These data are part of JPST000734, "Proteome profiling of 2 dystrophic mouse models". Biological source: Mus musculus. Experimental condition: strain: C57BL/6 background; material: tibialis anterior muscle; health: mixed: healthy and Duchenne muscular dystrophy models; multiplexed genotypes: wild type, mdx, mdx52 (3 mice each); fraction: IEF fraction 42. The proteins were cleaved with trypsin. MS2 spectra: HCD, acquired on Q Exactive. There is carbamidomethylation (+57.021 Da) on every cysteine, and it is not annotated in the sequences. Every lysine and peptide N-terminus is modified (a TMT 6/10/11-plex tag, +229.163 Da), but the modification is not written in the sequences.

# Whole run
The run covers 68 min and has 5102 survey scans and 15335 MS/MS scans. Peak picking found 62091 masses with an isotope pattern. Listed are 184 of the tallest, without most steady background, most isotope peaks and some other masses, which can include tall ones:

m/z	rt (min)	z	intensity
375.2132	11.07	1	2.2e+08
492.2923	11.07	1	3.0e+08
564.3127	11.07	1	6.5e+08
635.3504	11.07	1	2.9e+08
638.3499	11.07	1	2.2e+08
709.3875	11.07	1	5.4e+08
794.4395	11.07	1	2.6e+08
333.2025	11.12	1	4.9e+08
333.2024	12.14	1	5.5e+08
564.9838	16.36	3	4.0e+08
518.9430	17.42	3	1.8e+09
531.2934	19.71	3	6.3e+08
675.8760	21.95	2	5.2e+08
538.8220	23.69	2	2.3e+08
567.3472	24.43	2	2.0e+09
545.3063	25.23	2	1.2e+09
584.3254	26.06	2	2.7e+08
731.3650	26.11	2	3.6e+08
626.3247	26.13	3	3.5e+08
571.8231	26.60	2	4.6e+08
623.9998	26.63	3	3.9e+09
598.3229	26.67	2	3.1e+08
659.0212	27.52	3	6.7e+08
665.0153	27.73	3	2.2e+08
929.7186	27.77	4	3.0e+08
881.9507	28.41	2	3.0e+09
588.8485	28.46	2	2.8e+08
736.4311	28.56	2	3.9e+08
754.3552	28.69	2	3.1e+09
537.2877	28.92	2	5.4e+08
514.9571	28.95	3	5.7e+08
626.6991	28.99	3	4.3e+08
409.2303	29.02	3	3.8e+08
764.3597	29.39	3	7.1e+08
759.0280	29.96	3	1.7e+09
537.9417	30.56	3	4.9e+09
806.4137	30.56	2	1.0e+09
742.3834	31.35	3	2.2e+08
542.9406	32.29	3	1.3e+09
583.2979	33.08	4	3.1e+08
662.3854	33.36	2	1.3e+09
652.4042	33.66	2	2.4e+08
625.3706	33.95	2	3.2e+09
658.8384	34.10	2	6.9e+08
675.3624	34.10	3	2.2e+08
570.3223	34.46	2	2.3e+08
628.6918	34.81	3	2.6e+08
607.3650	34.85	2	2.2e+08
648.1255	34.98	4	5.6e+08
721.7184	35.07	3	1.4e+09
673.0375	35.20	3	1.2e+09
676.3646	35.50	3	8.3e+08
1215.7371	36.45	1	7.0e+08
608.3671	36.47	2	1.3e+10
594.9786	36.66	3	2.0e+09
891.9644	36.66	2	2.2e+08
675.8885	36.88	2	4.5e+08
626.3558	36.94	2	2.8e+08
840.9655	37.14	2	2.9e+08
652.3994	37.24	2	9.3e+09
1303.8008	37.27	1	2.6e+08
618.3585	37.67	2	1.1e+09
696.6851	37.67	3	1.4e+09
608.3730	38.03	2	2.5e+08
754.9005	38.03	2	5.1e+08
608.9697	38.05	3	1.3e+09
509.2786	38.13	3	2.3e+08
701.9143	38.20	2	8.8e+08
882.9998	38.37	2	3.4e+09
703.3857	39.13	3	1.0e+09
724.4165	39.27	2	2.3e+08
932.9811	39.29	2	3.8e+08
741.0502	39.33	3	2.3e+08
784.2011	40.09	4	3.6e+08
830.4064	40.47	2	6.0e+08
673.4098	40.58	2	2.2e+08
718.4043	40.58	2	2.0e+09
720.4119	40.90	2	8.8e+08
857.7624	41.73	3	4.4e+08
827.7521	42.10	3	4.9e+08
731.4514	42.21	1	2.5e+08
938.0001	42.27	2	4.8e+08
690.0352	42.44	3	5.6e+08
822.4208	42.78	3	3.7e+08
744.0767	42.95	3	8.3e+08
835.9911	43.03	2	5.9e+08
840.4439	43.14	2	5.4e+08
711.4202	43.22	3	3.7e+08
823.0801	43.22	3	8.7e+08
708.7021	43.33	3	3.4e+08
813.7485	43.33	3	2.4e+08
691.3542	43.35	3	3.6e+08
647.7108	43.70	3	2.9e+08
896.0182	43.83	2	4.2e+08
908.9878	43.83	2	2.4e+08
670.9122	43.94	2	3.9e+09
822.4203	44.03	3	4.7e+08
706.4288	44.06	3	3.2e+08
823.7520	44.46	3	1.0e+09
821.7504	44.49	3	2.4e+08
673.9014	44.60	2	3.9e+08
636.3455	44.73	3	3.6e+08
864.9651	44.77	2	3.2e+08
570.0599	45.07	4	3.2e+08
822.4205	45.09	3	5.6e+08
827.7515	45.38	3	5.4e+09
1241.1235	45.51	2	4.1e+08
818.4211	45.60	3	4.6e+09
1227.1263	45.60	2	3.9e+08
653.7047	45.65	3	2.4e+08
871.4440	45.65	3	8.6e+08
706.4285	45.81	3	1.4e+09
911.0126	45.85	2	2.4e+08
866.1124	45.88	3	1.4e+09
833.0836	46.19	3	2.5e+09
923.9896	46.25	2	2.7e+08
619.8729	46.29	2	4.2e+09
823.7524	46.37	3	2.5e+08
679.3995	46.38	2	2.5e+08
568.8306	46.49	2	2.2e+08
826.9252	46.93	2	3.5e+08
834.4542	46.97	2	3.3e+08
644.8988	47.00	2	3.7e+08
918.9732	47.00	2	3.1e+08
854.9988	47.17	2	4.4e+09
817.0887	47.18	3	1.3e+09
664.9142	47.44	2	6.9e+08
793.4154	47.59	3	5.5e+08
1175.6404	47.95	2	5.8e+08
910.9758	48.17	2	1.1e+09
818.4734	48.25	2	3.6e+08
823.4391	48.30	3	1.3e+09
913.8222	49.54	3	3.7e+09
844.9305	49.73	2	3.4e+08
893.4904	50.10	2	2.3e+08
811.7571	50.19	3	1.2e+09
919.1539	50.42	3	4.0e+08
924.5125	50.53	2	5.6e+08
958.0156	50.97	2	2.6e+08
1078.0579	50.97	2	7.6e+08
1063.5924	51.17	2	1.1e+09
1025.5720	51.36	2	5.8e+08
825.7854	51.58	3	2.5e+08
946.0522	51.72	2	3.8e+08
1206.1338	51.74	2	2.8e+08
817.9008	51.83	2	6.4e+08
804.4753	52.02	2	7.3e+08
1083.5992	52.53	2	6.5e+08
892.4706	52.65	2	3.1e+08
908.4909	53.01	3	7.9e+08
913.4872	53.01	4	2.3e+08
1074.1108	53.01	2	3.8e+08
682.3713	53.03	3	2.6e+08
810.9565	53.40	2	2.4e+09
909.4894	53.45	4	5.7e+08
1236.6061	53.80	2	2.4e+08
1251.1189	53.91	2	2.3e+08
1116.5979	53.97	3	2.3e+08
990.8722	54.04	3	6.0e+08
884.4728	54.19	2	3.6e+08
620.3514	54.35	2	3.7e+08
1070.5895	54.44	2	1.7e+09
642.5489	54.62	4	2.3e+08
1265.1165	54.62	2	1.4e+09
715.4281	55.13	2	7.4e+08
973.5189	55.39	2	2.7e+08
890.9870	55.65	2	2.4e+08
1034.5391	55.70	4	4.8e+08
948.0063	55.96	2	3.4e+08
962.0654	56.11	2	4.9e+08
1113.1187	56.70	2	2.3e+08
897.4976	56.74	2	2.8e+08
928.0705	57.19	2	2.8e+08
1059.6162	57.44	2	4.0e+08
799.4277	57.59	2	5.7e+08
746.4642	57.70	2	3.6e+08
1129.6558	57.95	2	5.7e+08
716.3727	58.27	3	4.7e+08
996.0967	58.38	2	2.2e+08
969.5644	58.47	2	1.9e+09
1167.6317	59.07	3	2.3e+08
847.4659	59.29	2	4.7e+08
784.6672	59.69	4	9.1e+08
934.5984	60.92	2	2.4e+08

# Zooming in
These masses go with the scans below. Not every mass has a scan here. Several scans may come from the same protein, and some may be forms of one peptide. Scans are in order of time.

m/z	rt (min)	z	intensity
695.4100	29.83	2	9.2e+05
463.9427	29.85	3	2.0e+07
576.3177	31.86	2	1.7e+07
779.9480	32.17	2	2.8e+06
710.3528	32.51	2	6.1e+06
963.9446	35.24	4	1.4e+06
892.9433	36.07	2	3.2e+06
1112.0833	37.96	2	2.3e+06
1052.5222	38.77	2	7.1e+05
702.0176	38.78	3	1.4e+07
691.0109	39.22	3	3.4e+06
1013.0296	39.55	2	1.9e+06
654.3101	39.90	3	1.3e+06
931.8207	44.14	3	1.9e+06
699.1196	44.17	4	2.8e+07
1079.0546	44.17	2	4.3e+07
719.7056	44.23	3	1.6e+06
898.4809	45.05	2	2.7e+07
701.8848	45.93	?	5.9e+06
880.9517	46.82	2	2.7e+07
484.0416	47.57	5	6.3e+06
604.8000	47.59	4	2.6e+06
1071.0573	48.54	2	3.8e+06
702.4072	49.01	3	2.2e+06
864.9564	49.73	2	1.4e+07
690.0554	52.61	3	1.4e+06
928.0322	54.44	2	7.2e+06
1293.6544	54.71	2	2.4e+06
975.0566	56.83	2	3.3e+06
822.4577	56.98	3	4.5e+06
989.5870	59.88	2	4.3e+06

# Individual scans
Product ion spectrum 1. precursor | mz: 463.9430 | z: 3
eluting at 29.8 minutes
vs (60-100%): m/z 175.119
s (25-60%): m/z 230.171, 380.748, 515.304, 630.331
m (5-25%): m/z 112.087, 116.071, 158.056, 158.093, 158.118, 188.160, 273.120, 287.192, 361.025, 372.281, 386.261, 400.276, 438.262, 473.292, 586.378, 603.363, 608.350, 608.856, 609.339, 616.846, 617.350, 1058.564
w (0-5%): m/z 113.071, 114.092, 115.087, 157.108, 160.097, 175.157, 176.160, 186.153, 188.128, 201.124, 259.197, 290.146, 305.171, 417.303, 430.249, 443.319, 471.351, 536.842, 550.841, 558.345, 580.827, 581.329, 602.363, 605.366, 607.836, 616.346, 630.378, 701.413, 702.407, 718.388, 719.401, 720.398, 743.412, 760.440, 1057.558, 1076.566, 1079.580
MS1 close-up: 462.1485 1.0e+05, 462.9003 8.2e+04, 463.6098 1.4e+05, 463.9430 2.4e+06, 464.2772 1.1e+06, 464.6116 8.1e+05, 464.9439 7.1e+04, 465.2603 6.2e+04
Rank 1: GLDDIKDR
Assignment confidence: 99%
Not ruled out: none in contention
From: Cofilin-2 (Cfl2, P45591)
Ions assigned: {"y1": 175.119, "y2": 290.146, "y4^2": 380.748, "y5^2": 438.262, "b1": 287.192, "b2": 400.276, "b3": 515.304, "b4": 630.331, "b5": 743.412, "b6^2": 550.841, "b7^2": 608.350, "y1-H2O": 157.108, "y1-NH3": 158.093, "y2-NH3": 273.120, "y3-NH3": 630.378, "a1": 259.197, "a2": 372.281, "internal IK": 471.351, "internal KD": 473.292, "internal DIK": 586.378, "R-NH3 immonium": 112.087, "whole tag": 230.171, "b7^2 13C": 608.856}

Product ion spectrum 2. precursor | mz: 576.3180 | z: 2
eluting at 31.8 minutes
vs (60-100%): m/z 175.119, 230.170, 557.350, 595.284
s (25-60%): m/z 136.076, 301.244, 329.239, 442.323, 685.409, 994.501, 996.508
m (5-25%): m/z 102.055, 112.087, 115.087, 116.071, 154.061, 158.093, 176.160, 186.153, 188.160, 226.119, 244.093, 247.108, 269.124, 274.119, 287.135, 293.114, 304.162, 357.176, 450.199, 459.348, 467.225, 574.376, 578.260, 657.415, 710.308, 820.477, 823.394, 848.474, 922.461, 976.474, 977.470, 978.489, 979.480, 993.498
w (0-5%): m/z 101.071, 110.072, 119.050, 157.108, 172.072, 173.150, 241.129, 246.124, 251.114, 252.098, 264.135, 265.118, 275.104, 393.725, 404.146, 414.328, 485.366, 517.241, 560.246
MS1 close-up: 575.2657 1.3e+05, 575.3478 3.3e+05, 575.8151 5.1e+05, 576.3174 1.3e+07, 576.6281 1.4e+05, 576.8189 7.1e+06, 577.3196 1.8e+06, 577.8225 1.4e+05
Rank 1: VLDQYER
Assignment confidence: 99%
Not ruled out: none in contention
From: Ubiquitin-like modifier-activating enzyme ATG7 (Atg7, Q9D906)
Ions assigned: {"y1": 175.119, "y2": 304.162, "y3": 467.225, "y4": 595.284, "y5": 710.308, "y6": 823.394, "b1": 329.239, "b2": 442.323, "b3": 557.350, "b4": 685.409, "b5": 848.474, "y1-H2O": 157.108, "y1-NH3": 158.093, "y2-NH3": 287.135, "y3-NH3": 450.199, "y4-NH3": 578.260, "a1": 301.244, "a2": 414.328, "a4": 657.415, "a5": 820.477, "internal DQ": 244.093, "internal YE-CO": 265.118, "internal YE-H2O": 275.104, "internal YE": 293.114, "internal LDQ": 357.176, "Q immonium": 101.071, "E immonium": 102.055, "R-NH3 immonium": 112.087, "Y immonium": 136.076, "whole tag": 230.170}

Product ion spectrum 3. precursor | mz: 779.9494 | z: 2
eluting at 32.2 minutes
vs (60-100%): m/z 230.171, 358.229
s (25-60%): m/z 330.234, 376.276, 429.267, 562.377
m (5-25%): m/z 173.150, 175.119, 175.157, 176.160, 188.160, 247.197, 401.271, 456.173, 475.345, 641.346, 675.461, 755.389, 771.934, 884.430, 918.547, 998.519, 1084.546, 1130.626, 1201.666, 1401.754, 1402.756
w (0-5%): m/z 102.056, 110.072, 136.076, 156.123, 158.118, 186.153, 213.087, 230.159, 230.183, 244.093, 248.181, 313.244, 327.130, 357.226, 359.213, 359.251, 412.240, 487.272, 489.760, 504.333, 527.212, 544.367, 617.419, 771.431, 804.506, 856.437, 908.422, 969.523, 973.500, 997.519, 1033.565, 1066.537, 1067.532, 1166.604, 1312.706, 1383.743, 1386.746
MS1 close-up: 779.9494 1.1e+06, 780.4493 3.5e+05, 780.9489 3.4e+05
Rank 1: QAPDNEISVK
Assignment confidence: 99%
Not ruled out: none in contention
From: Cell growth-regulating nucleolar protein (Lyar, Q08288)
Ions assigned: {"y1": 376.276, "y2": 475.345, "y3": 562.377, "y4": 675.461, "y5": 804.506, "y6": 918.547, "y7": 1033.565, "y8": 1130.626, "y9": 1201.666, "b1": 358.229, "b2": 429.267, "b4": 641.346, "b5": 755.389, "b6": 884.430, "b7": 997.519, "b8": 1084.546, "y1-NH3": 359.251, "y3-H2O": 544.367, "b2-NH3": 412.240, "b8-H2O": 1066.537, "a1": 330.234, "a2": 401.271, "a6": 856.437, "a7": 969.523, "precursor-NH3^2": 771.431, "internal PD": 213.087, "internal NE": 244.093, "internal PDN": 327.130, "internal PDNE": 456.173, "E immonium": 102.056, "whole tag": 230.171, "precursor-NH3^2 13C": 771.934}

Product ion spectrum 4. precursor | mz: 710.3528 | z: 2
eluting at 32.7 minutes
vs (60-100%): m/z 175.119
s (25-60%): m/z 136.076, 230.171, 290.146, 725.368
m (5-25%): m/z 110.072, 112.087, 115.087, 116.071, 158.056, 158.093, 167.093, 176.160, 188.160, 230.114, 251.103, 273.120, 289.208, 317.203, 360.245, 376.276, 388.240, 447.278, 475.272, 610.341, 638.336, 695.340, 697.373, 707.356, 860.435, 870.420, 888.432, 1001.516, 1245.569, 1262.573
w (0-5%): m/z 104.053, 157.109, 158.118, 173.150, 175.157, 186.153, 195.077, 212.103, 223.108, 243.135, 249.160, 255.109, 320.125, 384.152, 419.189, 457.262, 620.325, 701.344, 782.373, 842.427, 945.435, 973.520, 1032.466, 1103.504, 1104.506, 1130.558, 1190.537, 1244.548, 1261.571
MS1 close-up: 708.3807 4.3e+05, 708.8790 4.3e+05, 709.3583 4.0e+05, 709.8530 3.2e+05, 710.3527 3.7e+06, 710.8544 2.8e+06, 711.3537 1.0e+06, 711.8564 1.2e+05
Rank 1: SASYSYLEDR
Assignment confidence: 99%
Not ruled out: none in contention
From: Protein phosphatase 1 regulatory subunit 12A (Ppp1r12a, Q9DBR7)
Ions assigned: {"y1": 175.119, "y2": 290.146, "y3": 419.189, "y5": 695.340, "y6": 782.373, "y7": 945.435, "y8": 1032.466, "y9": 1103.504, "b1": 317.203, "b2": 388.240, "b3": 475.272, "b4": 638.336, "b5": 725.368, "b6": 888.432, "b7": 1001.516, "b8": 1130.558, "y1-H2O": 157.109, "y1-NH3": 158.093, "y2-NH3": 273.120, "b3-H2O": 457.262, "b4-H2O": 620.325, "b5-H2O": 707.356, "b6-H2O": 870.420, "a1": 289.208, "a2": 360.245, "a3": 447.278, "a4": 610.341, "a5": 697.373, "a6": 860.435, "a7": 973.520, "precursor-H2O^2": 701.344, "internal SY-CO": 223.108, "internal LE": 243.135, "internal SY": 251.103, "R-NH3 immonium": 112.087, "Y immonium": 136.076, "whole tag": 230.171, "y9 13C": 1104.506}

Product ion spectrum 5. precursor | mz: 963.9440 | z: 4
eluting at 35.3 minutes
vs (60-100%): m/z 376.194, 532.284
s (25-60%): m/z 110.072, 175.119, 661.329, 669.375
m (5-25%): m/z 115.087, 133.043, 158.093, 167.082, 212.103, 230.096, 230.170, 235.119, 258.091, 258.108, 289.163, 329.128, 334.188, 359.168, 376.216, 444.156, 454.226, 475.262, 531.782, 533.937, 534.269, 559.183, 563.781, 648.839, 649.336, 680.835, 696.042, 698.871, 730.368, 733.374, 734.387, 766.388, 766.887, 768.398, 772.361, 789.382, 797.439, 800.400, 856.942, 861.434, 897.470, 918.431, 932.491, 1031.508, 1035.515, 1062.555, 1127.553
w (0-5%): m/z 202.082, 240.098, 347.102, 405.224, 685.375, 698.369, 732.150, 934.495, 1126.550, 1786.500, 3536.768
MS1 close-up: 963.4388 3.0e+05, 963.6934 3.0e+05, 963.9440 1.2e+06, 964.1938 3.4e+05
Rank 1: M(+15.99)QLDQHQPHVASIGCANPCADDELEQEGVSNR as its M+2 isotope
Assignment confidence: 90%
Not ruled out: none in contention
From: Pericentrin (Pcnt, P48725)
Ions assigned: {"y1": 175.119, "y2": 289.163, "y3": 376.194, "y4": 475.262, "y5": 532.284, "y6": 661.329, "y7": 789.382, "y8": 918.431, "y9": 1031.508, "b4": 733.374, "b5": 861.434, "b7": 1126.550, "b7^2": 563.781, "b9^2": 680.835, "b9^3": 454.226, "b10^2": 730.368, "y1-NH3": 158.093, "y3-NH3": 359.168, "y7-NH3": 772.361, "b4-CH4SO": 669.375, "b5-CH4SO": 797.439, "b6-CH4SO": 934.495, "b7-CH4SO": 1062.555, "b12-H2O^2": 800.400, "b13-H2O^2": 856.942, "internal SN": 202.082, "internal NP": 212.103, "internal PC-CO": 230.096, "internal PH": 235.119, "internal EQ-H2O": 240.098, "internal PC": 258.091, "internal EQ": 258.108, "internal PCA": 329.128, "internal PHV": 334.188, "internal CAD": 347.102, "internal PHVA": 405.224, "internal PCAD": 444.156, "internal PCADD": 559.183, "H immonium": 110.072, "C(cam) immonium": 133.043, "whole tag": 230.170, "b7 13C": 1127.553}

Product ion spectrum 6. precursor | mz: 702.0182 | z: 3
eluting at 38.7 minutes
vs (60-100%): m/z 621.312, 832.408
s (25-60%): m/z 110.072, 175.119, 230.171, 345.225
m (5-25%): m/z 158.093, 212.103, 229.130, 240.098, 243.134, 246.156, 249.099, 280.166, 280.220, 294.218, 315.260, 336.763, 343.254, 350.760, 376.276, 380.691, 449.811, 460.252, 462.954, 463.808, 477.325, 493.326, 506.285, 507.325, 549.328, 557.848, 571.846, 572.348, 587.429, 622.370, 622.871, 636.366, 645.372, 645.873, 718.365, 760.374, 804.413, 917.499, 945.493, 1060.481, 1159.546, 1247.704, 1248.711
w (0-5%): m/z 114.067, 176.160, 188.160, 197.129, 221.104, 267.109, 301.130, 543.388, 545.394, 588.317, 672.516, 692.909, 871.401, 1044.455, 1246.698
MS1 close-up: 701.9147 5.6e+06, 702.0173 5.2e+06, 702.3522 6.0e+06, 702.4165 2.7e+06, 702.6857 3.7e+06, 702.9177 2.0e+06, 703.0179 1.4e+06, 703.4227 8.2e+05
Rank 1: IM(+31.99)DPNIVGNEHYDVAR
Assignment confidence: 90%
Not ruled out: none in contention
From: ATP synthase F(1) complex catalytic subunit beta, mitochondrial (Atp5f1b, P56480)
Ions assigned: {"y1": 175.119, "y2": 246.156, "y3": 345.225, "y4": 460.252, "y6": 760.374, "y6^2": 380.691, "y9": 1060.481, "y10": 1159.546, "b1": 343.254, "b2": 506.285, "b3": 621.312, "b4": 718.365, "b5": 832.408, "b6": 945.493, "y1-NH3": 158.093, "y2-NH3": 229.130, "y7-H2O": 871.401, "a1": 315.260, "a5": 804.413, "a6": 917.499, "internal PN": 212.103, "internal EH-H2O": 249.099, "internal EH": 267.109, "internal HY": 301.130, "H immonium": 110.072, "whole tag": 230.171}

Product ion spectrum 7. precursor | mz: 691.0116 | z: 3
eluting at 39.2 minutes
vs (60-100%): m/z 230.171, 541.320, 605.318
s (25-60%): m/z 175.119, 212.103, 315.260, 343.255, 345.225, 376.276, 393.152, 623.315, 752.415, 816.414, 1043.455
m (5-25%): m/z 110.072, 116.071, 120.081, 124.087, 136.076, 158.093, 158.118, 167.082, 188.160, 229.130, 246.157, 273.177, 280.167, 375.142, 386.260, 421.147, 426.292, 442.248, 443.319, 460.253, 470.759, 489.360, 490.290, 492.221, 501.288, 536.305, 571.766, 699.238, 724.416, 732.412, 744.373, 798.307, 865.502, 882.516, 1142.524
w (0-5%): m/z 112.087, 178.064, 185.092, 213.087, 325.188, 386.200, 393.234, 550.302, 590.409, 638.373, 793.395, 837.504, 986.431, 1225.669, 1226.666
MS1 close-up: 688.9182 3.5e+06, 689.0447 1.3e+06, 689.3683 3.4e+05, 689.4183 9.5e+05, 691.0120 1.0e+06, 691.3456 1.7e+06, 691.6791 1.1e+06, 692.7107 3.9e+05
Relative to scan 6, the neutral mass is about 33.02 Da lighter. Shared peaks include scan 6's b1, y1, y2, y3 and y4.
Rank 1: IM(+15.99)DPNIVGN(-17.03)EHYDVAR
Assignment confidence: 70%
Not ruled out: none in contention
From: ATP synthase F(1) complex catalytic subunit beta, mitochondrial (Atp5f1b, P56480), if the peptide is right
Ions assigned: {"y1": 175.119, "y2": 246.157, "y3": 345.225, "y4": 460.253, "y5": 623.315, "y8": 986.431, "y9": 1043.455, "y10": 1142.524, "y10^2": 571.766, "b1": 343.255, "b2": 490.290, "b3": 605.318, "b5": 816.414, "y1-NH3": 158.093, "y2-NH3": 229.130, "b2-CH4SO": 426.292, "b3-CH4SO": 541.320, "b4-CH4SO": 638.373, "b5-CH4SO": 752.415, "b6-CH4SO": 865.502, "a1": 315.260, "internal DP-CO": 185.092, "internal PN": 212.103, "internal DP": 213.087, "internal PNI": 325.188, "internal GN(-17.03)EH": 421.147, "H immonium": 110.072, "R-NH3 immonium": 112.087, "Y immonium": 136.076, "whole tag": 230.171}

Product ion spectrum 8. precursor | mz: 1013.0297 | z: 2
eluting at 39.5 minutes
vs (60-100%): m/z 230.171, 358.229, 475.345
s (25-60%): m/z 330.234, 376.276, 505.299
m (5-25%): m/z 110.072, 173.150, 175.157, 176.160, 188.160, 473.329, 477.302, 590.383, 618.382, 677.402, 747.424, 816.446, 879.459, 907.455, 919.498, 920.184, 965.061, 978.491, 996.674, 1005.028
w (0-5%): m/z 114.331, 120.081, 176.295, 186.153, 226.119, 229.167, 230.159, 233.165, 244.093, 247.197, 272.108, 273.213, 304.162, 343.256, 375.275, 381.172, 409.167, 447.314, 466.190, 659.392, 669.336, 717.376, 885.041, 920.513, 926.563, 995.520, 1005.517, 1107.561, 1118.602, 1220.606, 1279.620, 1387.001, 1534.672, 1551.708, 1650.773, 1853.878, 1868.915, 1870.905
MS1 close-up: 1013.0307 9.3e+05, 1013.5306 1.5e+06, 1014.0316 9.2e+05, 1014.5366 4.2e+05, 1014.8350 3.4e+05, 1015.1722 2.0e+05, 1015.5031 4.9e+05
Rank 1: QFLECAQNQSDVK
Assignment confidence: 99%
Not ruled out: none in contention
From: Coiled-coil-helix-coiled-coil-helix domain-containing protein 2 (Chchd2, Q9D1L0)
Ions assigned: {"y1": 376.276, "y2": 475.345, "y4": 677.402, "y6": 919.498, "y8": 1118.602, "b1": 358.229, "b2": 505.299, "b3": 618.382, "b4": 747.424, "b5": 907.455, "b6": 978.491, "y4-H2O": 659.392, "a1": 330.234, "a2": 477.302, "a3": 590.383, "a5": 879.459, "F immonium": 120.081, "whole tag": 230.171}

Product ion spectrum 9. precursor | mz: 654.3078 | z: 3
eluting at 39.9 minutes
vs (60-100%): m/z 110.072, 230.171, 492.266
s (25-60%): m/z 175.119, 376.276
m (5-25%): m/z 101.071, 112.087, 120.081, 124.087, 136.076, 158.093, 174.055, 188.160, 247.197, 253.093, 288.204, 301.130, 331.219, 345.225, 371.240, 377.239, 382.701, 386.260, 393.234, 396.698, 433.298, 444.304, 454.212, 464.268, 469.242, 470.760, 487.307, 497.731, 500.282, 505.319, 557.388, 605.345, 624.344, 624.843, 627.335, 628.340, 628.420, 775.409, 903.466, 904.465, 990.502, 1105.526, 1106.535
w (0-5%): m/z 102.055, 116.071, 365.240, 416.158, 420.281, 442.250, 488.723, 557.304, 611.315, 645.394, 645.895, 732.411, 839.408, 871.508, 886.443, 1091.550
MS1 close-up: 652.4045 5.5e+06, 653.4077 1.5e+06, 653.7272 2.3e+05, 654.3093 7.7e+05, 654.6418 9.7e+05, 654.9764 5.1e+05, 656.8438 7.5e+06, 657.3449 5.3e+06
Rank 1: FDYHDSQFQEM(+15.99)LR
Assignment confidence: 99%
Not ruled out: none in contention
From: unspecific monooxygenase (Cyp2j9, Q9CRQ9)
Ions assigned: {"y1": 175.119, "y2": 288.204, "y6": 839.408, "b1": 377.239, "b2": 492.266, "b4^2": 396.698, "b5^2": 454.212, "b6^2": 497.731, "y1-NH3": 158.093, "y3-CH4SO": 371.240, "y4-CH4SO": 500.282, "y5-CH4SO": 628.340, "y6-CH4SO": 775.409, "y7-CH4SO": 903.466, "y8-CH4SO": 990.502, "y9-CH4SO": 1105.526, "b6-H2O^2": 488.723, "a2": 464.268, "a3": 627.335, "internal HD": 253.093, "internal YH": 301.130, "internal DYH": 416.158, "Q immonium": 101.071, "E immonium": 102.055, "H immonium": 110.072, "R-NH3 immonium": 112.087, "F immonium": 120.081, "Y immonium": 136.076, "whole tag": 230.171, "y7-CH4SO 13C": 904.465, "y9-CH4SO 13C": 1106.535}

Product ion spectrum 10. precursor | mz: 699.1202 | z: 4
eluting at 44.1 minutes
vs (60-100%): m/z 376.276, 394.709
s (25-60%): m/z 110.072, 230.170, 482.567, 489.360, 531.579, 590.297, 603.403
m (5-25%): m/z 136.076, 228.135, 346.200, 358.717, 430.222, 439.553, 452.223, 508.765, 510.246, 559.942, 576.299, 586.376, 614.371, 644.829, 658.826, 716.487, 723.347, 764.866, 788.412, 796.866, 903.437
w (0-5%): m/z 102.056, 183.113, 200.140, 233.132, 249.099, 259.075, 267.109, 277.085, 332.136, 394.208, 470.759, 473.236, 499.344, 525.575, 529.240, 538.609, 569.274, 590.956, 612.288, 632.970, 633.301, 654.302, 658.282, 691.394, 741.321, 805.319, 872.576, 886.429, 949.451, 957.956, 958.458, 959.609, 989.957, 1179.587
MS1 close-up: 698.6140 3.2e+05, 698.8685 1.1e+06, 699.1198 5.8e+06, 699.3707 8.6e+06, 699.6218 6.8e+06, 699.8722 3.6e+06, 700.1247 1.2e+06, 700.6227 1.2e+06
Rank 1: TREGN(+0.98)DLYHEM(+15.99)IESGVINLK
Assignment confidence: 98%
Not ruled out: none in contention
From: ATP synthase F(1) complex catalytic subunit beta, mitochondrial (Atp5f1b, P56480)
Ions assigned: {"y1": 376.276, "y2": 489.360, "y3": 603.403, "y4": 716.487, "y6": 872.576, "y7": 959.609, "b5": 788.412, "b5^2": 394.709, "b6": 903.437, "b6^2": 452.223, "b7^2": 508.765, "b8": 1179.587, "b8^2": 590.297, "b9^2": 658.826, "b9^3": 439.553, "b10^2": 723.347, "b10^3": 482.567, "b11^2": 796.866, "b11^3": 531.579, "b12^3": 569.274, "b13^3": 612.288, "b15^2": 989.957, "y3-NH3": 586.376, "internal IN-CO": 200.140, "internal IN": 228.135, "internal HE-H2O": 249.099, "internal EM(+15.99)-H2O": 259.075, "internal HE": 267.109, "internal EM(+15.99)": 277.085, "internal DLYH": 529.240, "E immonium": 102.056, "H immonium": 110.072, "Y immonium": 136.076, "whole tag": 230.170}

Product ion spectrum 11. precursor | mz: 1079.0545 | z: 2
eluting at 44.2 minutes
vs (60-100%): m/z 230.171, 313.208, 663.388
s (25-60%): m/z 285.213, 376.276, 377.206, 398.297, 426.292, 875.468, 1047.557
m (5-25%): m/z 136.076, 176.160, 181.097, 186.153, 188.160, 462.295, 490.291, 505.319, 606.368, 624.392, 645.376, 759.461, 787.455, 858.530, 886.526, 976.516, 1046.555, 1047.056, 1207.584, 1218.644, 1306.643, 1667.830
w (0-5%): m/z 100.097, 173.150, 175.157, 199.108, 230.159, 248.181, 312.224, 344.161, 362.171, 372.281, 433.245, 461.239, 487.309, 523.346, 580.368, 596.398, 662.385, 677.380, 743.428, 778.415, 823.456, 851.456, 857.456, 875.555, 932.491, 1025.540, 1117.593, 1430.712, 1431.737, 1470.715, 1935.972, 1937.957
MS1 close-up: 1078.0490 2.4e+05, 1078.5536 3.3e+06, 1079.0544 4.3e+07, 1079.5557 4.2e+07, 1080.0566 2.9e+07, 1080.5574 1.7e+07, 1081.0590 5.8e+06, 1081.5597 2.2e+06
Rank 1: M(+15.99)LPTYVCATPDGTEK
Assignment confidence: 99%
Not ruled out: none in contention
From: Hexokinase-2 (Hk2, O08528)
Ions assigned: {"y1": 376.276, "y2": 505.319, "y3": 606.368, "y4": 663.388, "y5": 778.415, "y6": 875.468, "y7": 976.516, "y8": 1047.557, "y9": 1207.584, "y10": 1306.643, "y13": 1667.830, "b1": 377.206, "b2": 490.291, "b5": 851.456, "y2-H2O": 487.309, "y4-H2O": 645.376, "y6-H2O": 857.456, "b2-CH4SO": 426.292, "b3-CH4SO": 523.346, "b4-CH4SO": 624.392, "b5-CH4SO": 787.455, "b6-CH4SO": 886.526, "b7-CH4SO": 1046.555, "b8-CH4SO": 1117.593, "b9-CH4SO": 1218.644, "b11-CH4SO": 1430.712, "a2": 462.295, "a5": 823.456, "precursor-CH4SO^2": 1047.056, "internal PT-H2O": 181.097, "internal PT": 199.108, "internal PTY-H2O": 344.161, "internal PTY": 362.171, "internal PTYV": 461.239, "Y immonium": 136.076, "whole tag": 230.171}

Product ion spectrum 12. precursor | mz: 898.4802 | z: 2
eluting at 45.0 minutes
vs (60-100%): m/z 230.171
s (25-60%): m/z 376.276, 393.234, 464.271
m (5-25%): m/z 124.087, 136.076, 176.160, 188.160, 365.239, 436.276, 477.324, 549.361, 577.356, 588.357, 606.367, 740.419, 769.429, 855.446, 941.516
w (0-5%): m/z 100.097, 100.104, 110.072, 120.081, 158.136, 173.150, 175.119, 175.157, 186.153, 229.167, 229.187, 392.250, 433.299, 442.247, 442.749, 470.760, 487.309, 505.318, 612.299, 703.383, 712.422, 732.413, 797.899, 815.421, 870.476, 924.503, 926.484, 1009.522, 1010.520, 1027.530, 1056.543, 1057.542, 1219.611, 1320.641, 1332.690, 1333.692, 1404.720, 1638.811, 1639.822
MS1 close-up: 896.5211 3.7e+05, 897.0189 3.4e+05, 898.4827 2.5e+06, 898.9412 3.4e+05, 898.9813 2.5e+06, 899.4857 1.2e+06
Rank 1: YALYDATYETK
Assignment confidence: 99%
Not ruled out: none in contention
From: Cofilin-2 (Cfl2, P45591) (or a close relative)
Ions assigned: {"y1": 376.276, "y2": 477.324, "y3": 606.367, "y4": 769.429, "y5": 870.476, "y6": 941.516, "y7": 1056.543, "y8": 1219.611, "y9": 1332.690, "b1": 393.234, "b2": 464.271, "b3": 577.356, "b4": 740.419, "b5": 855.446, "b6": 926.484, "b7": 1027.530, "y3-H2O": 588.357, "b7-H2O": 1009.522, "a1": 365.239, "a2": 436.276, "a3": 549.361, "a4": 712.422, "Y immonium": 136.076, "whole tag": 230.171, "b7-H2O 13C": 1010.520, "y7 13C": 1057.542, "y9 13C": 1333.692}

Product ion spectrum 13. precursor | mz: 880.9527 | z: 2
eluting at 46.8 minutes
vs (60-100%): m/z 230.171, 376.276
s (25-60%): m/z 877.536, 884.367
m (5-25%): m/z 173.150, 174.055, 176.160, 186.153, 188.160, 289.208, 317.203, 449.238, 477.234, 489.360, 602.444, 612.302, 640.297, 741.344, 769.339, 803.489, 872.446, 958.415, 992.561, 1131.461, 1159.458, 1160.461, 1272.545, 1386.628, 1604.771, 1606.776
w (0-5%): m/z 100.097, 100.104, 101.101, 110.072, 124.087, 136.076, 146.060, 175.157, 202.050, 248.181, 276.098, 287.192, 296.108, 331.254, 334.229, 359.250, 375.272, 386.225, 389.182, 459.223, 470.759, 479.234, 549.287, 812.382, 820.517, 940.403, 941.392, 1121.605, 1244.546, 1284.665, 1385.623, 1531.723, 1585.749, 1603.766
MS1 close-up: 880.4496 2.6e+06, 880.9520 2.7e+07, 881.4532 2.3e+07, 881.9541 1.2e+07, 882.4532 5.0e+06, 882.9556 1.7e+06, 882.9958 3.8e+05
Rank 1: SCYEDGW(+31.99)LIK
Assignment confidence: 90%
Not ruled out: none in contention
From: Glycine cleavage system H protein, mitochondrial (Gcsh, Q91WK5)
Ions assigned: {"y1": 376.276, "y2": 489.360, "y3": 602.444, "y4": 820.517, "y5": 877.536, "y6": 992.561, "y7": 1121.605, "y8": 1284.665, "b1": 317.203, "b2": 477.234, "b3": 640.297, "b4": 769.339, "b5": 884.367, "b6": 941.392, "b7": 1159.458, "b8": 1272.545, "b9": 1385.623, "y1-NH3": 359.250, "y4-NH3": 803.489, "b2-H2O": 459.223, "a1": 289.208, "a2": 449.238, "a3": 612.302, "a4": 741.344, "a7": 1131.461, "a8": 1244.546, "precursor-NH3^2": 872.446, "internal GW(+31.99)": 276.098, "internal GW(+31.99)L": 389.182, "Y immonium": 136.076, "whole tag": 230.171, "b7 13C": 1160.461, "b9 13C": 1386.628}

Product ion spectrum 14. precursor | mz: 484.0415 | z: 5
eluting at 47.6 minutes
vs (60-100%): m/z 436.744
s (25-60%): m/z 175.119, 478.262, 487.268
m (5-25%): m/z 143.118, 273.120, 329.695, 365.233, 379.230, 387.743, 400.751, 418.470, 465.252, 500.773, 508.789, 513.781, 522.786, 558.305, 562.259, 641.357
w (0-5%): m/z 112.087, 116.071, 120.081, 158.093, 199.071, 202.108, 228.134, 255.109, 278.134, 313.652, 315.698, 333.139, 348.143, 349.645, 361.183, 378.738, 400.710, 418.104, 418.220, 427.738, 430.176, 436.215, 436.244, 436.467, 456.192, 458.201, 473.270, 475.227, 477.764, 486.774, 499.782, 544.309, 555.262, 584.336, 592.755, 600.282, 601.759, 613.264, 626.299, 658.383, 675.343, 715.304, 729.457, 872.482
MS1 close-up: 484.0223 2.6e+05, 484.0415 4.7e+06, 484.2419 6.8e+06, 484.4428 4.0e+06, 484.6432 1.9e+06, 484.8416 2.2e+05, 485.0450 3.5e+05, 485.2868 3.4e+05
Rank 1: RGTGGVDTAAVGAVFDISNADR with a calcium ion in place of two protons (+37.947 Da) (unlocalised)
Assignment confidence: 90%
Not ruled out: none in contention
From: Creatine kinase M-type (Ckm, P07310)
Ions assigned: {"y1": 175.119, "y3": 361.183, "y4": 475.227, "y5": 562.259, "y6": 675.343, "y11^2": 601.759, "b5": 658.383, "b5^2": 329.695, "b6^2": 379.230, "b7": 872.482, "b7^2": 436.744, "b8^2": 487.268, "b9^2": 522.786, "b10^2": 558.305, "y1-NH3": 158.093, "y2-NH3": 273.120, "y4-NH3": 458.201, "y11-H2O^2": 592.755, "b4-NH3": 584.336, "b5-NH3": 641.357, "b7-H2O^2": 427.738, "b8-H2O^2": 478.262, "b9-H2O^2": 513.781, "internal AVG": 228.134, "R-NH3 immonium": 112.087, "F immonium": 120.081}

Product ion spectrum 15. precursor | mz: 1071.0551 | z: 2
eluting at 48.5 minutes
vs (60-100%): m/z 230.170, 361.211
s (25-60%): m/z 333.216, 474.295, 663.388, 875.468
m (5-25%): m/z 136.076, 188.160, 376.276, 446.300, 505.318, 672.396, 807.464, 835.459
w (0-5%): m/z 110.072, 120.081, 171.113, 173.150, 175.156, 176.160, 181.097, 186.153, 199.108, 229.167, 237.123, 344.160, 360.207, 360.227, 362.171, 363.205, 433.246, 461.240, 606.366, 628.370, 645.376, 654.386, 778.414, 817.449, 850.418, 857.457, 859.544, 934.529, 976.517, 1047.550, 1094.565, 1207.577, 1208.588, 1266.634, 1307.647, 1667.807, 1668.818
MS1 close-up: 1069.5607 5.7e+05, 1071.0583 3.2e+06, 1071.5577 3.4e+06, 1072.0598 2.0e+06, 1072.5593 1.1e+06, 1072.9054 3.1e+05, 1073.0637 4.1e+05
Compared with scan 11, the neutral mass is about 16.00 Da lighter. Recurring here: scan 11's y3, y4, y5, y6, y7, y8, y9 and y13. Moved by the same mass: that scan's b1 to 361.211, b2 to 474.295, b5 to 835.459.
Rank 1: MLPTYVCATPDGTEK
Assignment confidence: 99%
Not ruled out: none in contention
From: Hexokinase-2 (Hk2, O08528)
Ions assigned: {"y1": 376.276, "y2": 505.318, "y3": 606.366, "y4": 663.388, "y5": 778.414, "y6": 875.468, "y7": 976.517, "y8": 1047.550, "y9": 1207.577, "y13": 1667.807, "b1": 361.211, "b2": 474.295, "b4": 672.396, "b5": 835.459, "b6": 934.529, "b7": 1094.565, "b9": 1266.634, "y4-H2O": 645.376, "y6-H2O": 857.457, "b4-H2O": 654.386, "b5-H2O": 817.449, "a1": 333.216, "a2": 446.300, "a5": 807.464, "internal PT-CO": 171.113, "internal PT-H2O": 181.097, "internal PT": 199.108, "internal PTY-H2O": 344.160, "internal PTY": 362.171, "internal PTYV": 461.240, "Y immonium": 136.076, "whole tag": 230.170, "y9 13C": 1208.588, "y13 13C": 1668.818}

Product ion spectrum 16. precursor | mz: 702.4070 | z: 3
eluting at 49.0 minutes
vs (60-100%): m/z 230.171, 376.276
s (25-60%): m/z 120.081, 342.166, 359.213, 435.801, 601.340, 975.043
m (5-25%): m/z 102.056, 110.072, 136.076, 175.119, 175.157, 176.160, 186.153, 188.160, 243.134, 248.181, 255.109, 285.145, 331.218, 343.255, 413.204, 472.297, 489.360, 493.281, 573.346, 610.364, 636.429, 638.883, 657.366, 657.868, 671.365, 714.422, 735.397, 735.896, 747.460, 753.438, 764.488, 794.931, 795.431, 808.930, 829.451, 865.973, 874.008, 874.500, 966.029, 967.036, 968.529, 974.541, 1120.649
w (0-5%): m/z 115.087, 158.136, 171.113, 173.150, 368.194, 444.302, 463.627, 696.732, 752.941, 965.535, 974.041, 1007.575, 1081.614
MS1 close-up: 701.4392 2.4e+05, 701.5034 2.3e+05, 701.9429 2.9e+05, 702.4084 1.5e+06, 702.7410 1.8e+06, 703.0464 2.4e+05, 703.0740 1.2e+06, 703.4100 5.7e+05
Rank 1: EIEIDRLNEQFIK
Assignment confidence: 99%
Not ruled out: none in contention
From: A-kinase anchor protein 9 (Akap9, Q70FJ1)
Ions assigned: {"y1": 376.276, "y2": 489.360, "y3": 636.429, "y4": 764.488, "y6": 1007.575, "y7": 1120.649, "y8^2": 638.883, "y10^2": 752.941, "y12^2": 874.008, "b1": 359.213, "b2": 472.297, "b3": 601.340, "b4": 714.422, "b5": 829.451, "b6^2": 493.281, "b9^2": 671.365, "b10^2": 735.397, "b11^2": 808.930, "y4-NH3": 747.460, "b6-NH3": 968.529, "b7-NH3": 1081.614, "a1": 331.218, "a2": 444.302, "a3": 573.346, "precursor-NH3^3": 696.732, "internal IE": 243.134, "E immonium": 102.056, "F immonium": 120.081, "whole tag": 230.171, "b10^2 13C": 735.896}

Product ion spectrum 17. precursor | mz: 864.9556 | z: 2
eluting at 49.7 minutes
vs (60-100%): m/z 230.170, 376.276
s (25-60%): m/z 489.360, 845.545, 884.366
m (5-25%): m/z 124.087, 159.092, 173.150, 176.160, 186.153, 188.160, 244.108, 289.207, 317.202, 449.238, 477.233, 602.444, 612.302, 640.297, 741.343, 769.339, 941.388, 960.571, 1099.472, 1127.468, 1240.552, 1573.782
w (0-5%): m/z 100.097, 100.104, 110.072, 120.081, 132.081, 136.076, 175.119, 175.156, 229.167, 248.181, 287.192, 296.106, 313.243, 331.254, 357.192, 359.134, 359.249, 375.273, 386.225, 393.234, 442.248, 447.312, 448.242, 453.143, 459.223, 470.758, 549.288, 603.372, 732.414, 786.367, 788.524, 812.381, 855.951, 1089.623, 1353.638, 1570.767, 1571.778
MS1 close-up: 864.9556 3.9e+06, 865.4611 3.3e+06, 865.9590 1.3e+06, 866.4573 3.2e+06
Against scan 13, the neutral mass is about 31.99 Da lighter. The peaks in common include scan 13's b2, b3, b4, b5, b6, y1, y2 and y3. Moved by the same mass: scan 13's b7 to 1127.468, b8 to 1240.552, b9 to 1353.638, y4 to 788.524, y5 to 845.545.
Rank 1: SCYEDGWLIK
Assignment confidence: 99%
Not ruled out: none in contention
From: Glycine cleavage system H protein, mitochondrial (Gcsh, Q91WK5)
Ions assigned: {"y1": 376.276, "y2": 489.360, "y3": 602.444, "y4": 788.524, "y5": 845.545, "y6": 960.571, "y7": 1089.623, "b1": 317.202, "b2": 477.233, "b3": 640.297, "b4": 769.339, "b5": 884.366, "b6": 941.388, "b7": 1127.468, "b8": 1240.552, "b9": 1353.638, "y1-NH3": 359.249, "b2-H2O": 459.223, "a1": 289.207, "a2": 449.238, "a3": 612.302, "a4": 741.343, "a7": 1099.472, "precursor-H2O^2": 855.951, "internal GW": 244.108, "internal GWL": 357.192, "internal DGW": 359.134, "internal CYE": 453.143, "Y immonium": 136.076, "W immonium": 159.092, "whole tag": 230.170}

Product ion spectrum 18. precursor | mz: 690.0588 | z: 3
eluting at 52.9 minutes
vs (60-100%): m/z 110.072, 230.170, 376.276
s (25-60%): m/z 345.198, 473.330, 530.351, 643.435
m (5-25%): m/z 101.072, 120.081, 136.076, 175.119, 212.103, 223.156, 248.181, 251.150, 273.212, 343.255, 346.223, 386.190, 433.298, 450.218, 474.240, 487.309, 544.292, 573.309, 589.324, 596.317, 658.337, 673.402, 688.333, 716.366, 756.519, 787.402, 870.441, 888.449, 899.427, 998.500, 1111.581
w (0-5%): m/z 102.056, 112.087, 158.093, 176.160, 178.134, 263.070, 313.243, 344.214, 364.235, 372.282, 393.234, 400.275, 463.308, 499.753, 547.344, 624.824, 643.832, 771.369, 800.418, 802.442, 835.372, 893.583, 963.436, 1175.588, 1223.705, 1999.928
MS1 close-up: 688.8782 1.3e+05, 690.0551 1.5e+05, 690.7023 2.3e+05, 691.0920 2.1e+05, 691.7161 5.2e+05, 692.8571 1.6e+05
Rank 1: N(+0.98)EVDM(+15.99)QVLHLLGPK
Assignment confidence: 99%
Not ruled out: none in contention
From: Glutamine--tRNA ligase (Qars1, Q8BML9)
Ions assigned: {"y1": 376.276, "y2": 473.330, "y3": 530.351, "y4": 643.435, "y5": 756.519, "y6": 893.583, "b1": 345.198, "b2": 474.240, "b3": 573.309, "b4": 688.333, "b5": 835.372, "b6": 963.436, "b8": 1175.588, "b5-CH4SO": 771.369, "b6-CH4SO": 899.427, "b7-CH4SO": 998.500, "b8-CH4SO": 1111.581, "internal LH-CO": 223.156, "internal LH": 251.150, "internal DM(+15.99)": 263.070, "internal LHL": 364.235, "Q immonium": 101.072, "E immonium": 102.056, "H immonium": 110.072, "whole tag": 230.170}

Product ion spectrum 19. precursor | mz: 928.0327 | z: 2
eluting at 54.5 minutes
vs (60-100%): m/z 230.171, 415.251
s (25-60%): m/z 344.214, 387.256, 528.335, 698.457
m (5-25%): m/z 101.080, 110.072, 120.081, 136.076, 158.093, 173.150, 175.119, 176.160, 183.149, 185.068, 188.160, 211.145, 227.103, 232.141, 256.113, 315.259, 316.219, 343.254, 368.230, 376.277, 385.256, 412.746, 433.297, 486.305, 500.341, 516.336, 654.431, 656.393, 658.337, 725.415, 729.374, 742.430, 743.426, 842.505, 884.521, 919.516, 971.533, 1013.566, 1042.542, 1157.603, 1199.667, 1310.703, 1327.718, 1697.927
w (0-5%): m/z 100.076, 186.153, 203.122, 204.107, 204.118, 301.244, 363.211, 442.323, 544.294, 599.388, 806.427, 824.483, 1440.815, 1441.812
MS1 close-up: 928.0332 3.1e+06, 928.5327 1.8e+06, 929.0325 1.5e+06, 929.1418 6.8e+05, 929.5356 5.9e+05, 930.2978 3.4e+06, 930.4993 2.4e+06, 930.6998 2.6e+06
Rank 1: NAIQSVEADVLTPIR
Assignment confidence: 99%
Not ruled out: none in contention
From: Podocan (Podn, Q7TQ62)
Ions assigned: {"y1": 175.119, "y3": 385.256, "y4": 486.305, "y5": 599.388, "y6": 698.457, "y8": 884.521, "y9": 1013.566, "y11": 1199.667, "y12": 1327.718, "y13": 1440.815, "b1": 344.214, "b2": 415.251, "b3": 528.335, "b4": 656.393, "b5": 743.426, "b7": 971.533, "b9": 1157.603, "y1-NH3": 158.093, "y3-NH3": 368.230, "y12-NH3": 1310.703, "b5-H2O": 725.415, "b6-H2O": 824.483, "a1": 316.219, "a2": 387.256, "a3": 500.341, "precursor-NH3^2": 919.516, "internal PI-CO": 183.149, "internal PI": 211.145, "whole tag": 230.171, "y13 13C": 1441.812}

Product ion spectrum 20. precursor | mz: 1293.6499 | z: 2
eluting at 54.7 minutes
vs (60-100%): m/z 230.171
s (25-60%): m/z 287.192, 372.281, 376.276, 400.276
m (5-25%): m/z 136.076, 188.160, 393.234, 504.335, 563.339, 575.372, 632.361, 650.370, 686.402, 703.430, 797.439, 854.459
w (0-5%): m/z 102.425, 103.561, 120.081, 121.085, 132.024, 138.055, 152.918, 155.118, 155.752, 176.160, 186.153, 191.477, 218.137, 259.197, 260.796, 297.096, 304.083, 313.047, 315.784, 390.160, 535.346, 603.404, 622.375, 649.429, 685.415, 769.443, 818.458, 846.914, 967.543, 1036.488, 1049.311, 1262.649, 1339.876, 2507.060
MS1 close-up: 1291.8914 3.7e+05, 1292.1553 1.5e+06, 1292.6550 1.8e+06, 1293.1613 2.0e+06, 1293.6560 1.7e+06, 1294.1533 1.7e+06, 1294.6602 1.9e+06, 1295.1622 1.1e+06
Rank 1: GIYSFGLM(+15.99)ETNFYDQAQK
Assignment confidence: 99%
Not ruled out: none in contention
From: Tetratricopeptide repeat protein 38 (Ttc38, A3KMP2)
Ions assigned: {"y1": 376.276, "y2": 504.335, "y3": 575.372, "y4": 703.430, "y5": 818.458, "b1": 287.192, "b2": 400.276, "b3": 563.339, "b4": 650.370, "b5": 797.439, "b6": 854.459, "b7": 967.543, "y4-H2O": 685.415, "y4-NH3": 686.402, "b4-H2O": 632.361, "a1": 259.197, "a2": 372.281, "a3": 535.346, "a4": 622.375, "a5": 769.443, "F immonium": 120.081, "Y immonium": 136.076, "whole tag": 230.171}

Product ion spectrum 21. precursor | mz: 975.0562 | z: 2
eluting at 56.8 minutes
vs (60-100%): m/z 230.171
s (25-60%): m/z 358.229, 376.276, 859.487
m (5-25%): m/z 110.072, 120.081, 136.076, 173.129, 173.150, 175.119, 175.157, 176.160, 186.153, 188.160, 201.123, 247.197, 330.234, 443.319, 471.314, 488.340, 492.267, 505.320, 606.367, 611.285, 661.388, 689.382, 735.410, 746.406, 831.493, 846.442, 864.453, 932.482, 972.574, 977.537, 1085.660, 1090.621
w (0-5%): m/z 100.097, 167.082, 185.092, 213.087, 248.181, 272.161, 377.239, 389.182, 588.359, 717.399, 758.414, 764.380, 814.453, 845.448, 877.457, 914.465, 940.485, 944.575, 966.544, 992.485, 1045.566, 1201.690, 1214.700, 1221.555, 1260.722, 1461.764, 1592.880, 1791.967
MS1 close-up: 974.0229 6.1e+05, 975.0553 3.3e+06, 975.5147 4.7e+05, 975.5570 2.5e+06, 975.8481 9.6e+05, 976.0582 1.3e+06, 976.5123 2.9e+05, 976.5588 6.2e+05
Rank 1: QLW(+31.99)GLLIEETEK
Assignment confidence: 90%
Not ruled out: none in contention
From: Spectrin beta chain, non-erythrocytic 1 (Sptbn1, Q62261)
Ions assigned: {"y1": 376.276, "y2": 505.320, "y3": 606.367, "y4": 735.410, "y5": 864.453, "y6": 977.537, "y7": 1090.621, "y9": 1260.722, "b1": 358.229, "b2": 471.314, "b3": 689.382, "b4": 746.406, "b5": 859.487, "b6": 972.574, "b7": 1085.660, "b8": 1214.700, "y3-H2O": 588.359, "y4-H2O": 717.399, "y5-H2O": 846.442, "y10-NH3": 1461.764, "a1": 330.234, "a2": 443.319, "a3": 661.388, "a5": 831.493, "a6": 944.575, "precursor-NH3^2": 966.544, "internal LW(+31.99)G": 389.182, "whole tag": 230.171}

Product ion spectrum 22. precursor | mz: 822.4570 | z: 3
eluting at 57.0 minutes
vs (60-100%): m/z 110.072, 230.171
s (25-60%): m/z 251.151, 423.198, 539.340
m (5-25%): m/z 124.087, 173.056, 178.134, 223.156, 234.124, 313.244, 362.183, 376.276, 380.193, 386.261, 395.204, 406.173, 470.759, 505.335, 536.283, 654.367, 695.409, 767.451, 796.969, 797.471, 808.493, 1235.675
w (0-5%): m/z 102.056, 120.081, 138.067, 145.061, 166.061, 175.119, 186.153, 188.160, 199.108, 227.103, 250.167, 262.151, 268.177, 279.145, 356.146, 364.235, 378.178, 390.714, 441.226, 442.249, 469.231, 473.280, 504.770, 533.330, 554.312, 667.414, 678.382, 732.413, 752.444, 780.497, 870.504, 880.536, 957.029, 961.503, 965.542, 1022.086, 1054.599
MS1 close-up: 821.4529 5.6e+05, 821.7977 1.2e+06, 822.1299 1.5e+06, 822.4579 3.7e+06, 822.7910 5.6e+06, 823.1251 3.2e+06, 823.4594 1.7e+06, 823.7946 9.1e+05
Rank 1: LEEAQRSLNDFTTQRAK
Assignment confidence: 25%
Not ruled out: SLSTVEDLKAEIVAASESR as its M+2 isotope 25%
More than one peptide fits the precursor and some of the fragments.
Ions assigned (top candidate): {"y1": 376.276, "b4-H2O": 654.367, "E immonium": 102.056, "F immonium": 120.081, "whole tag": 230.171}

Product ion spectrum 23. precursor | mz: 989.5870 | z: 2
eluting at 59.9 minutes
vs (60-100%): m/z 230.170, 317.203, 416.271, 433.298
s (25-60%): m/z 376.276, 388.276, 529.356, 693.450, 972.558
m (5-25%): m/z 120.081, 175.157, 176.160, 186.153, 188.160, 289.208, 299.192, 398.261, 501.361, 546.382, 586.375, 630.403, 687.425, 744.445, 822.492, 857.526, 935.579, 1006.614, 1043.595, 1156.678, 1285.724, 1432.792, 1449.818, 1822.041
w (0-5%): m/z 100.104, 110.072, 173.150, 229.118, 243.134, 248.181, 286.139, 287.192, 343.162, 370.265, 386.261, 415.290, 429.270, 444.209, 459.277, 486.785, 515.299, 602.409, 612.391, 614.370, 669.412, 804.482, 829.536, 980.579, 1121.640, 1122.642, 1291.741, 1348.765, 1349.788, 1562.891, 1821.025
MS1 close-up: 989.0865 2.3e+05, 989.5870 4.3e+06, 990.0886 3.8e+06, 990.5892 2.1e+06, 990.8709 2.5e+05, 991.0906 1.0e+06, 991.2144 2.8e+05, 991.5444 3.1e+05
Rank 1: SVLTGGLDALEFIGK
Assignment confidence: 99%
Not ruled out: none in contention
From: Protein Noxp20 (Fam114a1, Q9D281)
Ions assigned: {"y1": 376.276, "y2": 433.298, "y3": 546.382, "y4": 693.450, "y5": 822.492, "y6": 935.579, "y7": 1006.614, "y8": 1121.640, "y10": 1291.741, "y11": 1348.765, "y12": 1449.818, "y13": 1562.891, "b1": 317.203, "b2": 416.271, "b3": 529.356, "b4": 630.403, "b5": 687.425, "b6": 744.445, "b7": 857.526, "b8": 972.558, "b9": 1043.595, "b10": 1156.678, "b11": 1285.724, "b12": 1432.792, "y2-H2O": 415.290, "y5-H2O": 804.482, "b2-H2O": 398.261, "b4-H2O": 612.391, "b5-H2O": 669.412, "a1": 289.208, "a2": 388.276, "a3": 501.361, "a4": 602.409, "a7": 829.536, "precursor-H2O^2": 980.579, "internal LD": 229.118, "internal LE": 243.134, "internal GLD": 286.139, "internal GGLD": 343.162, "F immonium": 120.081, "whole tag": 230.170, "y8 13C": 1122.642}

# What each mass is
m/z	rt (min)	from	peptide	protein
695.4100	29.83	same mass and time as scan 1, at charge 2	GLDDIKDR	Cfl2
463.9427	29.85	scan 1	GLDDIKDR	Cfl2
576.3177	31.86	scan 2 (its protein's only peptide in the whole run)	VLDQYER	Atg7 (rests on one peptide)
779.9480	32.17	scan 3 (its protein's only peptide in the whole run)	QAPDNEISVK	Lyar (rests on one peptide)
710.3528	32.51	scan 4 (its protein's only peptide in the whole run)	SASYSYLEDR	Ppp1r12a (rests on one peptide)
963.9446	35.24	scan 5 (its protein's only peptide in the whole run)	M(+15.99)QLDQHQPHVASIGCANPCADDELEQEGVSNR as its M+2 isotope	Pcnt (rests on one peptide)
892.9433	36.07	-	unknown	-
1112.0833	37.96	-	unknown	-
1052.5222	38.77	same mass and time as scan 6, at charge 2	IM(+31.99)DPNIVGNEHYDVAR	Atp5f1b
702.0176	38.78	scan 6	IM(+31.99)DPNIVGNEHYDVAR	Atp5f1b
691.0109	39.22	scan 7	IM(+15.99)DPNIVGN(-17.03)EHYDVAR (uncertain)	Atp5f1b, if the peptide is right
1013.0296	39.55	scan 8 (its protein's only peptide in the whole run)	QFLECAQNQSDVK	Chchd2 (rests on one peptide)
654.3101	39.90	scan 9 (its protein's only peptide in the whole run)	FDYHDSQFQEM(+15.99)LR	Cyp2j9 (rests on one peptide)
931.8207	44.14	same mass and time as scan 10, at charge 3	TREGN(+0.98)DLYHEM(+15.99)IESGVINLK	Atp5f1b
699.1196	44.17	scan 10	TREGN(+0.98)DLYHEM(+15.99)IESGVINLK	Atp5f1b
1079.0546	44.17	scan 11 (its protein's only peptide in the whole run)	M(+15.99)LPTYVCATPDGTEK	Hk2 (rests on one peptide)
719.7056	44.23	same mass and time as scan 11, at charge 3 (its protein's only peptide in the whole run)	M(+15.99)LPTYVCATPDGTEK	Hk2 (rests on one peptide)
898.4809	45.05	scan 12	YALYDATYETK	Cfl2 (or a close relative)
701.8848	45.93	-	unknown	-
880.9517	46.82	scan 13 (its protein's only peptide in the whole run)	SCYEDGW(+31.99)LIK	Gcsh (rests on one peptide)
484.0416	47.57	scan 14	RGTGGVDTAAVGAVFDISNADR + a calcium ion in place of two protons (+37.947 Da) (site open)	Ckm
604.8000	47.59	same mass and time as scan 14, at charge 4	RGTGGVDTAAVGAVFDISNADR, carrying a calcium ion in place of two protons (+37.947 Da) at an undetermined site	Ckm
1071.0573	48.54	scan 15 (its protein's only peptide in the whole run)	MLPTYVCATPDGTEK	Hk2 (rests on one peptide)
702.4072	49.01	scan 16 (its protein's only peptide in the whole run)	EIEIDRLNEQFIK	Akap9 (rests on one peptide)
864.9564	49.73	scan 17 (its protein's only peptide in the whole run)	SCYEDGWLIK	Gcsh (rests on one peptide)
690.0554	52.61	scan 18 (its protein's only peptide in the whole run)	N(+0.98)EVDM(+15.99)QVLHLLGPK	Qars1 (rests on one peptide)
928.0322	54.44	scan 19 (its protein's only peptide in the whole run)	NAIQSVEADVLTPIR	Podn (rests on one peptide)
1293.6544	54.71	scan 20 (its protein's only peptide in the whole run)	GIYSFGLM(+15.99)ETNFYDQAQK	Ttc38 (rests on one peptide)
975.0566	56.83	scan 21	QLW(+31.99)GLLIEETEK	Sptbn1
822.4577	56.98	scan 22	LEEAQRSLNDFTTQRAK (only a guess)	-
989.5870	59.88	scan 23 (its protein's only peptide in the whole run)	SVLTGGLDALEFIGK	Fam114a1 (rests on one peptide)

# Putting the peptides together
- Scans 1 and 12: 2 peptides of Cofilin-2 (Cfl2, P45591). These scans cover residues 82-92 and 139-146 of its 166 residues. 1 of the peptides could also come from a close relative.
- Scans 6 and 10: 2 peptides of ATP synthase F(1) complex catalytic subunit beta, mitochondrial (Atp5f1b, P56480). These scans cover residues 240-259 and 407-422 of its 529 residues. Scan 7 may belong here too.